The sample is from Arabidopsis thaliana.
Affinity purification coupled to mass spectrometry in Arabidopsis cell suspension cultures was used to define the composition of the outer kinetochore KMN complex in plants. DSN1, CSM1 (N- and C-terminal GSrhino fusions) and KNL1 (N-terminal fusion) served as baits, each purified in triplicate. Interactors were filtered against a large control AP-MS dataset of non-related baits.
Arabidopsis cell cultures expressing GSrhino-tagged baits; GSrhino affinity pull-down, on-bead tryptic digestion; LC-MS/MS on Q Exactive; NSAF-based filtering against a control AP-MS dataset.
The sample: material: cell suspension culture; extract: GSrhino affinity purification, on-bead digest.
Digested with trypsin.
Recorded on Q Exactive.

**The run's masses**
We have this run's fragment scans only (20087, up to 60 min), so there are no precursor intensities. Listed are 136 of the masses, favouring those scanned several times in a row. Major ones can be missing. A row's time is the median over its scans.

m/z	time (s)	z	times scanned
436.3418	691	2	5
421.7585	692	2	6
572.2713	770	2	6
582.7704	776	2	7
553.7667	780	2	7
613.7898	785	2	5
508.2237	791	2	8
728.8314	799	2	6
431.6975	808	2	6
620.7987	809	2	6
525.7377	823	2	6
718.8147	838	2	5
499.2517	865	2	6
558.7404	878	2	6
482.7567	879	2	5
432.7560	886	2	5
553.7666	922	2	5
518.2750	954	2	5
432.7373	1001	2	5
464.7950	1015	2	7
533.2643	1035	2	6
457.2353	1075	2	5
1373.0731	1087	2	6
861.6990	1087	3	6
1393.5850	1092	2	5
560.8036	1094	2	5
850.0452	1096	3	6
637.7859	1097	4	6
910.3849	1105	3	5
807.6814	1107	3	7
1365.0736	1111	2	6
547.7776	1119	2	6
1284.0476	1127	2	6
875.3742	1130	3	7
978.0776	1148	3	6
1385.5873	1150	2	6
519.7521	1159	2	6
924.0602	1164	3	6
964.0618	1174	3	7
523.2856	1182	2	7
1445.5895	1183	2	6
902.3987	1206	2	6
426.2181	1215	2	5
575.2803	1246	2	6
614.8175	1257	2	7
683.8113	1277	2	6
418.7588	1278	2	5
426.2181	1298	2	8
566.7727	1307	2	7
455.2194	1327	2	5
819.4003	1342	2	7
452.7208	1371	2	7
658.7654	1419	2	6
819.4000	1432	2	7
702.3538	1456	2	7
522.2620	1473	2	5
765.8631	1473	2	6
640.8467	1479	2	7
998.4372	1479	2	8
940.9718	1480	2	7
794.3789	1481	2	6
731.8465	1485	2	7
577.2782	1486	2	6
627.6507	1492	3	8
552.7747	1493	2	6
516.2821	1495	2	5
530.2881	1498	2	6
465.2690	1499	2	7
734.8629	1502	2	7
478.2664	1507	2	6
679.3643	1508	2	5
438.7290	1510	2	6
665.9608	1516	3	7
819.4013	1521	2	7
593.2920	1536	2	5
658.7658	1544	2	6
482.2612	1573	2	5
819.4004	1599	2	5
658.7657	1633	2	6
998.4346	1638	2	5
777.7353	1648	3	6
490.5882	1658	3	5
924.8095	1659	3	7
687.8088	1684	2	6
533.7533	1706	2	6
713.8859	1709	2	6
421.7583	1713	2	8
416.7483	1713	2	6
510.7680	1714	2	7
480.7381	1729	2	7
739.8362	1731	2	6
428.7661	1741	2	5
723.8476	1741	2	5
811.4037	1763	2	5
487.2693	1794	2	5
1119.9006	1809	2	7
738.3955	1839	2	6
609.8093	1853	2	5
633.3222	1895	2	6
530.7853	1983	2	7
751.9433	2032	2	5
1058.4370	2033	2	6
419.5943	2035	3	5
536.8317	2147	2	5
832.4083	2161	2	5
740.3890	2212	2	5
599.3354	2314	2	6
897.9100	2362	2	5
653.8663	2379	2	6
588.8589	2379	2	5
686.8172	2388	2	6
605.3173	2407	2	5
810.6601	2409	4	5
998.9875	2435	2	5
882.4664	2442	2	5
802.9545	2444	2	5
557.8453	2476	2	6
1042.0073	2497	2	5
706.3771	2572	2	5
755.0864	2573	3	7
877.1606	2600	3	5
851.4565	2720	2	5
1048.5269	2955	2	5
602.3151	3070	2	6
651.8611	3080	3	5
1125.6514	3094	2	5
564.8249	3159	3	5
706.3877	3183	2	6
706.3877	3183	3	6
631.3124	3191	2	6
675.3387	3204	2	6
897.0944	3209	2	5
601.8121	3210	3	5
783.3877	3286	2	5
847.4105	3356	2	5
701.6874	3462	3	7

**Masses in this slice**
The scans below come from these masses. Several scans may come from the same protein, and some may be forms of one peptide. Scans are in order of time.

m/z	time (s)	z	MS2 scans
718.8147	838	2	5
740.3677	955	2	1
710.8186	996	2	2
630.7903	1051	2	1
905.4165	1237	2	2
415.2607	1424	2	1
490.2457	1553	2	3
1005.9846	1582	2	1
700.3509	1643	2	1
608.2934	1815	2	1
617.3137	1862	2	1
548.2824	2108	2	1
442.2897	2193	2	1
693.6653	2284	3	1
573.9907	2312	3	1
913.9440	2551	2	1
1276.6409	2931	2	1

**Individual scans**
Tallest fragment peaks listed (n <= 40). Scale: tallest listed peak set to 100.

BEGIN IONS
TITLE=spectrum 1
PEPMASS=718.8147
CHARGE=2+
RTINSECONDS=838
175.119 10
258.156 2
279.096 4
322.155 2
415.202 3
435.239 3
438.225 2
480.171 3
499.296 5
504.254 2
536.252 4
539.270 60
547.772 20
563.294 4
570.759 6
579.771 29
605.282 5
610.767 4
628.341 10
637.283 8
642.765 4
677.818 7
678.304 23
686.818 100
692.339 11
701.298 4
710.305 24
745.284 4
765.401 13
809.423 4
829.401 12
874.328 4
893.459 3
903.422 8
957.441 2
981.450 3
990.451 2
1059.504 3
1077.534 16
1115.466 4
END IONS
Annotated peaks: y1 175.119, y2 322.155, y3 435.239, y4 563.294, y5 692.339, y6 829.401, y6²⁺ 415.202, y7 957.441, y8²⁺ 536.252, y9²⁺ 579.771, y10²⁺ 637.283, b2 279.096, b4 480.171, b6 745.284, b7 874.328, b9 1115.466, y2-CH4SO 258.156, y4-CH4SO 499.296, y5-CH4SO 628.341, y6-CH4SO 765.401, y7-CH4SO 893.459, y8-CH4SO²⁺ 504.254, y9-CH4SO²⁺ 547.772, y9-H2O²⁺ 570.759, y10-CH4SO²⁺ 605.282, parent-CH4SO²⁺ 686.818, parent-NH3²⁺ 710.305
Candidate: YDSNQHEQLM(+15.99)R (99%)
Source protein: UTP:RNA uridylyltransferase 1 (URT1, O64642)

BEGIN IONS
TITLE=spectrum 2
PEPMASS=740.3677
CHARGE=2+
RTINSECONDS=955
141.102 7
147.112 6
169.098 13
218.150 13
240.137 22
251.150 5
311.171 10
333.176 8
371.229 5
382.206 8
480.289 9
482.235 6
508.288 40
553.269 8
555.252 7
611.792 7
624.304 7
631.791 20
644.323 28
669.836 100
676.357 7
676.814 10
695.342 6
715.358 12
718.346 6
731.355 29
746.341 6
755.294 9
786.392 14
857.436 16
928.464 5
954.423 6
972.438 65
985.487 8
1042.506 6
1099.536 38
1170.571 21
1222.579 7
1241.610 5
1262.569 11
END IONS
Annotated peaks: y1 147.112, y2 218.150, y3 333.176, y6 746.341, y8 972.438, y9²⁺ 555.252, y10 1222.579, y10²⁺ 611.792, b3 371.229, b4 508.288, b10 1262.569, b10²⁺ 631.791, y8-H2O 954.423, b2-H2O 240.137, a4 480.289, parent-H2O²⁺ 731.355, int LH 251.150, int PEFHED 755.294
Candidate: KELHPEFHEDAK (99%)
Source protein: Large ribosomal subunit protein bL31c (RPL31, Q9FWS4)

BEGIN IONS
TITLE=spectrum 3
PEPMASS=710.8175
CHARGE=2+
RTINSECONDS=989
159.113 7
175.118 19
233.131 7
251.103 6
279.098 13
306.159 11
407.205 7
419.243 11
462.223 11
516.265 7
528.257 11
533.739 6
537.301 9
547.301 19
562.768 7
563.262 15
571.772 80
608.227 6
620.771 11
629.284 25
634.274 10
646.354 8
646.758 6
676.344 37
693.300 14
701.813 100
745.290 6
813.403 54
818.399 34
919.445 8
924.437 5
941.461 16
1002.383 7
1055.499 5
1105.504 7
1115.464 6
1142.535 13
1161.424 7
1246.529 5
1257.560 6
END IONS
Against scan 1, the neutral mass is about 15.99 Da lighter. The peaks in common include scan 1's b2, b6, b9 and y1. Shifted by that mass: scan 1's y2 to 306.159, y3 to 419.243, y4 to 547.301, y5 to 676.344, y6 to 813.403.
Annotated peaks: y1 175.118, y2 306.159, y3 419.243, y4 547.301, y5 676.344, y6 813.403, y6²⁺ 407.205, y7 941.461, y8 1055.499, y8²⁺ 528.257, y9 1142.535, y9²⁺ 571.772, y10 1257.560, y10²⁺ 629.284, b2 279.098, b5 608.227, b6 745.290, b8 1002.383, b9 1115.464, y7-NH3 924.437, y9-H2O²⁺ 562.768, y9-NH3²⁺ 563.262, y10-NH3²⁺ 620.771, a2 251.103, parent-H2O²⁺ 701.813
Candidate: YDSNQHEQLMR (99%)
Source protein: UTP:RNA uridylyltransferase 1 (URT1, O64642)

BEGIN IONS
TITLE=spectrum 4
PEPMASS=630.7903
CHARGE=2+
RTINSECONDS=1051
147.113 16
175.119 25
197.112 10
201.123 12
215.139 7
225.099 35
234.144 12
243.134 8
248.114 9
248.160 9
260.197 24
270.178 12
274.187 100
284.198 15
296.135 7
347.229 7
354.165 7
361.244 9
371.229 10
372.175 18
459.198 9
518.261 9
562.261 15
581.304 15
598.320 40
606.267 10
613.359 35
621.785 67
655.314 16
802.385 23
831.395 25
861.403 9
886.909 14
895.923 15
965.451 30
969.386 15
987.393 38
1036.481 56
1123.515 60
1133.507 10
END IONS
Annotated peaks: y1 175.119, y2 274.187, y4 518.261, y5 655.314, y6 802.385, y7 965.451, y8 1036.481, y9 1123.515, y9²⁺ 562.261, b2 225.099, b3 296.135, b4 459.198, b5 606.267, b8 987.393, b8-H2O 969.386, parent-H2O²⁺ 621.785
Candidate: HSAYFHEDVR (99%)
Source protein: ARM repeat superfamily protein (IMB4, Q8W498)

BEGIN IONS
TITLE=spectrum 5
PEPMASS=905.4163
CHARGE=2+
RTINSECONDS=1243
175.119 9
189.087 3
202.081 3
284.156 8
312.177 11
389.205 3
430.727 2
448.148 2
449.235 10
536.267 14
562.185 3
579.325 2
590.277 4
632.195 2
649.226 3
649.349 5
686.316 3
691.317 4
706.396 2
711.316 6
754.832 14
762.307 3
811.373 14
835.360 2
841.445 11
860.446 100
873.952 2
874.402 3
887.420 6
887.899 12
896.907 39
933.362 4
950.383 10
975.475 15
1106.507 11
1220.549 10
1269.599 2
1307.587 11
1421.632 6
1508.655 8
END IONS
Annotated peaks: y1 175.119, y2 312.177, y3 449.235, y4 536.267, y5 649.349, y7 860.446, y8 975.475, y9 1106.507, y10 1220.549, y11 1307.587, y12 1421.632, y12²⁺ 711.316, y13 1508.655, y13²⁺ 754.832, y14²⁺ 811.373, b2 189.087, b4 389.205, b6 590.277, b8 835.360, b9 950.383, b3-H2O 284.156, b7-H2O 686.316, b9-NH3 933.362, parent-NH3²⁺ 896.907, int SN 202.081, int SNMD 448.148
Candidate: STLSNSNMDPNLSHHR (99%)
Source protein: UTP:RNA uridylyltransferase 1 (URT1, O64642)

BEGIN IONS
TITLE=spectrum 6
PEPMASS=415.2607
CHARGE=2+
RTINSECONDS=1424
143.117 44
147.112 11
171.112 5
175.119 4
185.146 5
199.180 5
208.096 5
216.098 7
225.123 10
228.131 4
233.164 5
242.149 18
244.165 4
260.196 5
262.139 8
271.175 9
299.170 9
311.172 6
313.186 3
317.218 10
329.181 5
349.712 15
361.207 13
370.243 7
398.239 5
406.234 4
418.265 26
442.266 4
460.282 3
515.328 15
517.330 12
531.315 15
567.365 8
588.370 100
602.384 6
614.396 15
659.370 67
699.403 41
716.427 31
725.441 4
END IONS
Annotated peaks: y1 147.112, y2 260.196, y3 317.218, y4 418.265, y5 517.330, y6 588.370, y7 716.427, b2 242.149, b3 313.186, y7-NH3 699.403, y7-H2O²⁺ 349.712, b2-NH3 225.123, int AV-CO 143.117, int AV 171.112, int QAV 299.170, int AVTG 329.181
Candidate: LQAVTGLK (99%)
Source protein: ARM repeat superfamily protein (IMB4, Q8W498)

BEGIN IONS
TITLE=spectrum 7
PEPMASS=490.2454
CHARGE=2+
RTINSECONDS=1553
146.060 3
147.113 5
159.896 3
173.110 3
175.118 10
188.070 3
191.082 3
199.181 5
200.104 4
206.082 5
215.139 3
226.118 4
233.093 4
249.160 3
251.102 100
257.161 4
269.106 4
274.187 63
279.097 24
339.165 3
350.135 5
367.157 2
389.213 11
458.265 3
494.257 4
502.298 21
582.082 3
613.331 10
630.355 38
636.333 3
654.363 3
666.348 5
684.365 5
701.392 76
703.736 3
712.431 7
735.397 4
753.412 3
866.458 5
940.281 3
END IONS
Annotated peaks: y1 175.118, y2 274.187, y3 389.213, y4 502.298, y5 630.355, y6 701.392, b2 279.097, b3 350.135, y2-NH3 257.161, y5-NH3 613.331, y6-NH3 684.365, a2 251.102, int AQ 200.104
Candidate: DYAQIDVR (99%)
Source protein: UTP:RNA uridylyltransferase 1 (URT1, O64642)

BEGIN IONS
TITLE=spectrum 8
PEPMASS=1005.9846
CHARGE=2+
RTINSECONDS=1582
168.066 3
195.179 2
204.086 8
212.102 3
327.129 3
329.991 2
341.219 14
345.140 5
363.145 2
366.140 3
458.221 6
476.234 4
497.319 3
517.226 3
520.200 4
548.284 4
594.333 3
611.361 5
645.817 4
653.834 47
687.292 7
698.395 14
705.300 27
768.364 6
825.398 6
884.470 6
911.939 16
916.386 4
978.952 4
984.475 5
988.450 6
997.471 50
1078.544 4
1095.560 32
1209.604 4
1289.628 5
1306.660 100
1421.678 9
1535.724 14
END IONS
Annotated peaks: y3 341.219, y4 497.319, y5 611.361, y6 698.395, y7 884.470, y9 1095.560, y9²⁺ 548.284, y10 1209.604, y11 1306.660, y11²⁺ 653.834, y12 1421.678, y13 1535.724, y13²⁺ 768.364, y16²⁺ 911.939, b4 363.145, b5 476.234, b7 705.300, b9 916.386, y5-NH3 594.333, y9-NH3 1078.544, y11-NH3 1289.628, b4-H2O 345.140, b5-H2O 458.221, b7-H2O 687.292, parent-NH3²⁺ 997.471, int PN 212.102, int NDP 327.129
Candidate: TSSSLNDPNPNWSNRPPK (99%)
Source protein: Multiple organellar RNA editing factor 8, chloroplastic/mitochondrial (MORF8, Q9LKA5)

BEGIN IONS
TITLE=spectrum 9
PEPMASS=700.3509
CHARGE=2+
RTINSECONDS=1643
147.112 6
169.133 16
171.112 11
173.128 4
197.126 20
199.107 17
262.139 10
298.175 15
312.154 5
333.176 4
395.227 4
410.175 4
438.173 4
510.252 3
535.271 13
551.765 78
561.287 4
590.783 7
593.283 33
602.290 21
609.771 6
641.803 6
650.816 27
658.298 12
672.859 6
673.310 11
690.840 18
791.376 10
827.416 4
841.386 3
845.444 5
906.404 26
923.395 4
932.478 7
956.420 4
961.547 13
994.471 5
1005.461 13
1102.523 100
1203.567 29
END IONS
Annotated peaks: y1 147.112, y2 262.139, y3 333.176, y5 561.287, y7 791.376, y8 906.404, y9 1005.461, y10 1102.523, y10²⁺ 551.765, y11 1203.567, y11²⁺ 602.290, y12²⁺ 650.816, b2 197.126, b3 298.175, b4 395.227, y11-H2O²⁺ 593.283, a2 169.133, int PT-CO 171.112, int PT 199.107, int PVD 312.154, int PTPVD 510.252
Candidate: VPTPVDTEVEADK (99%)
Source protein: Twinkle homolog protein, chloroplastic/mitochondrial (At1g30680, B5X582)

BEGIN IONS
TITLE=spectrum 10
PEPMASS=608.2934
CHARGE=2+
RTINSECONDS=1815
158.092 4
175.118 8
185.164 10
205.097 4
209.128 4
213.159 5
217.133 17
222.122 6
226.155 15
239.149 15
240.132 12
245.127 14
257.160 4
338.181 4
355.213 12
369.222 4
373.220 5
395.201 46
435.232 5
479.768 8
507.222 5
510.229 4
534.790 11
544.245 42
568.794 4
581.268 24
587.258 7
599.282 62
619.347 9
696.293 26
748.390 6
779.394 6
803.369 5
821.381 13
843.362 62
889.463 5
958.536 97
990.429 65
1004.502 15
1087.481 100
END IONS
Annotated peaks: y1 175.118, y3 395.201, y4 510.229, y5 581.268, y6 696.293, y7 843.362, y8 990.429, y9 1087.481, y9²⁺ 544.245, b2 226.155, b3 373.220, b7 821.381, y1-NH3 158.092, b2-NH3 209.128, b3-H2O 355.213, b7-H2O 803.369, parent-H2O²⁺ 599.282, int PF-CO 217.133, int PF 245.127, int PFFD 507.222
Candidate: KPFFDADYGR (99%)
Source protein: Twinkle homolog protein, chloroplastic/mitochondrial (At1g30680, B5X582)

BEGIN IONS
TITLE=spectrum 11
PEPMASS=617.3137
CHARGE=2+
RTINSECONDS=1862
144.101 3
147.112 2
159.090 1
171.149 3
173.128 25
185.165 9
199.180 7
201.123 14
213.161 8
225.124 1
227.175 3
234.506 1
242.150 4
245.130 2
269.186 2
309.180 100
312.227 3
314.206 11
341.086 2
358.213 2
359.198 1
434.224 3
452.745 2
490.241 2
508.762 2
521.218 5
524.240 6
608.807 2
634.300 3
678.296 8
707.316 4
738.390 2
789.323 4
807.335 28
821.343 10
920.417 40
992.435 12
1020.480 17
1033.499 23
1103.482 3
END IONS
Annotated peaks: y1 147.112, y4 434.224, y6 678.296, y7 807.335, y8 920.417, y9 1033.499, b2 201.123, b3 314.206, y7-H2O 789.323, a2 173.128, int LL-CO 199.180, int LL 227.175
Candidate: SLLLEDETGEK (99%)
Source protein: UTP:RNA uridylyltransferase 1 (URT1, O64642)

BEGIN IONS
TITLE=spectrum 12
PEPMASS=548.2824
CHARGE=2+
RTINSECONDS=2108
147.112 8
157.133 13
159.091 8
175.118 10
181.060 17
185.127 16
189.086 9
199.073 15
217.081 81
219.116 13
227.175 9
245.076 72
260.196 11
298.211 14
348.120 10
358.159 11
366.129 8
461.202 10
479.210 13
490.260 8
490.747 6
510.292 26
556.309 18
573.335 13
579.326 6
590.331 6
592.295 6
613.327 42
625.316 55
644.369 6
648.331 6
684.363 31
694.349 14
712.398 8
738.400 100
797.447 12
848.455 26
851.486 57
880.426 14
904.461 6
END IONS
Annotated peaks: y1 147.112, y2 260.196, y4 510.292, y5 625.316, y6 738.400, y7 851.486, b2 245.076, b3 358.159, a2 217.081, int II 227.175, int DSY-H2O 348.120, int DSY 366.129, int IDSY 479.210
Candidate: DEIIDSYIK (99%)
Source protein: Multiple organellar RNA editing factor 8, chloroplastic/mitochondrial (MORF8, Q9LKA5)
Probable second peptide in the scan: ALLLAGPPGTGK/2 at m/z 547.83, with b2 185.127, b3 298.211, y6 556.309, y7 613.327, y8 684.363, y9 797.447

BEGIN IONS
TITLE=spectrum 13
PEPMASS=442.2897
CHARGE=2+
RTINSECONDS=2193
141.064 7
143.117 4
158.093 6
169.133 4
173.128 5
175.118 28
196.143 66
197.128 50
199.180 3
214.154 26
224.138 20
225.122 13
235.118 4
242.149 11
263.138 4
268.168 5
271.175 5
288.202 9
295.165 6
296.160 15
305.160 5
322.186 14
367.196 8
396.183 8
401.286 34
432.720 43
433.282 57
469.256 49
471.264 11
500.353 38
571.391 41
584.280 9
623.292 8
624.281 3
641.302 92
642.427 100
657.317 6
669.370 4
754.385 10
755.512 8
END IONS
Annotated peaks: y1 175.118, y2 288.202, y3 401.286, y4 500.353, y5 571.391, y6 642.427, y7 755.512, b2 242.149, y1-NH3 158.093, y2-NH3 271.175, b2-H2O 224.138, b2-NH3 225.122, b3-NH3 296.160, b4-NH3 367.196, a2 214.154, parent-H2O²⁺ 433.282
Candidate: QLAAVLLR (99%)
Source protein: ARM repeat superfamily protein (IMB4, Q8W498)

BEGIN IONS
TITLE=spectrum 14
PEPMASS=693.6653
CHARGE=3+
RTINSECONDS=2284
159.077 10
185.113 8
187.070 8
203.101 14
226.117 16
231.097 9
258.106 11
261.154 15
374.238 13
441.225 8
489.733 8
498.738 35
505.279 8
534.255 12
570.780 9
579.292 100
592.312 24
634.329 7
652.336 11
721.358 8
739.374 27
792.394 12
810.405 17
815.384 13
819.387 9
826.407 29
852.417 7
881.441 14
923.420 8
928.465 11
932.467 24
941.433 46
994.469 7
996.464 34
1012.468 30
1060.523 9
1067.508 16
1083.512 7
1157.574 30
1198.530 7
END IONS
Annotated peaks: y2 261.154, y3 374.238, y4 505.279, y5 592.312, y7 826.407, y8 941.433, y9 1012.468, y10 1083.512, y11 1198.530, b7 652.336, b8 739.374, b9 810.405, b10 881.441, b10²⁺ 441.225, b11 996.464, b11²⁺ 498.738, b12 1067.508, b12²⁺ 534.255, y8-H2O 923.420, y9-H2O 994.469, b7-H2O 634.329, b8-H2O 721.358, b9-H2O 792.394, b11-H2O²⁺ 489.733, int AS 159.077, int AD 187.070, int AAD 258.106
Candidate: GASLHSVSAADAADSFSMLNK (99%)
Source protein: UTP:RNA uridylyltransferase 1 (URT1, O64642)

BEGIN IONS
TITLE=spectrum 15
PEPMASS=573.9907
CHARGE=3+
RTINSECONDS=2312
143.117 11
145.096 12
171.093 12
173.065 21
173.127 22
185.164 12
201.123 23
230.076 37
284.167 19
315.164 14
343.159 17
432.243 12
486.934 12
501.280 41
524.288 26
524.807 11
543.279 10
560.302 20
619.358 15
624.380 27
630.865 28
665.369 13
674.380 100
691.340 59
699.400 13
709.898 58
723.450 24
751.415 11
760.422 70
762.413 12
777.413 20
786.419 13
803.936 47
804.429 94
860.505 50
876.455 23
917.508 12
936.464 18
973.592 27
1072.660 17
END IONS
Annotated peaks: y5 624.380, y6 723.450, y7 860.505, y8 973.592, y9 1072.660, y11²⁺ 630.865, y12²⁺ 674.380, y13²⁺ 709.898, y14²⁺ 760.422, y15²⁺ 803.936, b2 201.123, y12-H2O²⁺ 665.369, y14-H2O²⁺ 751.415, a2 173.127
Candidate: LSTASGMVIHVLQVHK (99%)
Source protein: Protein SUPPRESSOR OF FRI 4 (SUF4, Q9C5G0)

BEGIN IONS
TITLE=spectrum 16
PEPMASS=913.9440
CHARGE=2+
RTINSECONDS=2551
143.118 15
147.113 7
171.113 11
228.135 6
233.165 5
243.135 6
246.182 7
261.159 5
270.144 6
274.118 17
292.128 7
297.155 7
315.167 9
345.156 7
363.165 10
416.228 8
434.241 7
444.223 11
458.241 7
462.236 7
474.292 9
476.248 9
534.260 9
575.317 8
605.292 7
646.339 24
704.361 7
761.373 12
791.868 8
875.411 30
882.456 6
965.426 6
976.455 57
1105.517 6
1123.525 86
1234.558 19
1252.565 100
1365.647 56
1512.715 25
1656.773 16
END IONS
Annotated peaks: y1 147.113, y2 246.182, y4 474.292, y6 646.339, y7 761.373, y8 875.411, y9 976.455, y10 1123.525, y11 1252.565, y12 1365.647, y13 1512.715, y15 1656.773, b2 171.113, b3 228.135, b4 315.167, b5 462.236, b6 575.317, b7 704.361, y10-H2O 1105.517, y11-H2O 1234.558, y14-NH3²⁺ 791.868, b4-H2O 297.155, b5-H2O 444.223, a2 143.118, a5 434.241, int FL-CO 233.165, int LE 243.135, int FL 261.159, int GSF-H2O 274.118, int GSF 292.128, int FTN-H2O 345.156, int FTN 363.165
Candidate: AVGSFLEFTNDGDEVVK (99%)
Source protein: ARM repeat superfamily protein (IMB4, Q8W498)

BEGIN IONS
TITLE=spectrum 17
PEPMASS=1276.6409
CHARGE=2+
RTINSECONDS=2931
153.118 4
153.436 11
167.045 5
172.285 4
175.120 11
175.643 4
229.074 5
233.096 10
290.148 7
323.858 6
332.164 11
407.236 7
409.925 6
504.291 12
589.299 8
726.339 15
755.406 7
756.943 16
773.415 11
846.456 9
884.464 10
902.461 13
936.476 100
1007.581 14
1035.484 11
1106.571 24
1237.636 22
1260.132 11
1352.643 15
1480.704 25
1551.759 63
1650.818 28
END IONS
Annotated peaks: y1 175.120, y2 290.148, y6 726.339, y8 936.476, y10 1106.571, y11 1237.636, y12 1352.643, y13 1480.704, y14 1551.759, y15 1650.818, b2 233.096, b3 332.164, b6 589.299, b8 773.415, b9 902.461, b8-H2O 755.406, b9-H2O 884.464
Candidate: TMVVASLAEVAQDMGLPISSYVDR (99%)
Source protein: ARM repeat superfamily protein (IMB4, Q8W498)

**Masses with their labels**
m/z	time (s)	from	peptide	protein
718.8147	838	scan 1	YDSNQHEQLM(+15.99)R	URT1
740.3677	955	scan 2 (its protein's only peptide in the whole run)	KELHPEFHEDAK	RPL31 (rests on one peptide)
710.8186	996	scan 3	YDSNQHEQLMR	URT1
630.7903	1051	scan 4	HSAYFHEDVR	IMB4
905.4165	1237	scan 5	STLSNSNMDPNLSHHR	URT1
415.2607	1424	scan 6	LQAVTGLK	IMB4
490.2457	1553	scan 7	DYAQIDVR	URT1
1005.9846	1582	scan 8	TSSSLNDPNPNWSNRPPK	MORF8
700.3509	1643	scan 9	VPTPVDTEVEADK	At1g30680
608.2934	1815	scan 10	KPFFDADYGR	At1g30680
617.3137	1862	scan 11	SLLLEDETGEK	URT1
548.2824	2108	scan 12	DEIIDSYIK	MORF8
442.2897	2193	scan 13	QLAAVLLR	IMB4
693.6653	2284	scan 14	GASLHSVSAADAADSFSMLNK	URT1
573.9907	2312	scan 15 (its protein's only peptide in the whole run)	LSTASGMVIHVLQVHK	SUF4 (rests on one peptide)
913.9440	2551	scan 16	AVGSFLEFTNDGDEVVK	IMB4
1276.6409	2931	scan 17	TMVVASLAEVAQDMGLPISSYVDR	IMB4

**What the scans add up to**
- Scans 1, 3, 5, 7, 11 and 14: 5 peptides of UTP:RNA uridylyltransferase 1 (URT1, O64642). These scans cover residues 178-188, 192-207, 318-338, 377-387 and 564-571 of its 764 residues.
- Scans 4, 6, 13, 16 and 17: 5 peptides of ARM repeat superfamily protein (IMB4, Q8W498). These scans cover residues 54-61, 183-199, 677-694 and 842-865 of its 1048 residues.
- Scans 8 and 12: 2 peptides of Multiple organellar RNA editing factor 8, chloroplastic/mitochondrial (MORF8, Q9LKA5). These scans cover residues 70-87 and 114-122 of its 395 residues.
- Scans 9 and 10: 2 peptides of Twinkle homolog protein, chloroplastic/mitochondrial (At1g30680, B5X582). These scans cover residues 90-102 and 508-517 of its 709 residues.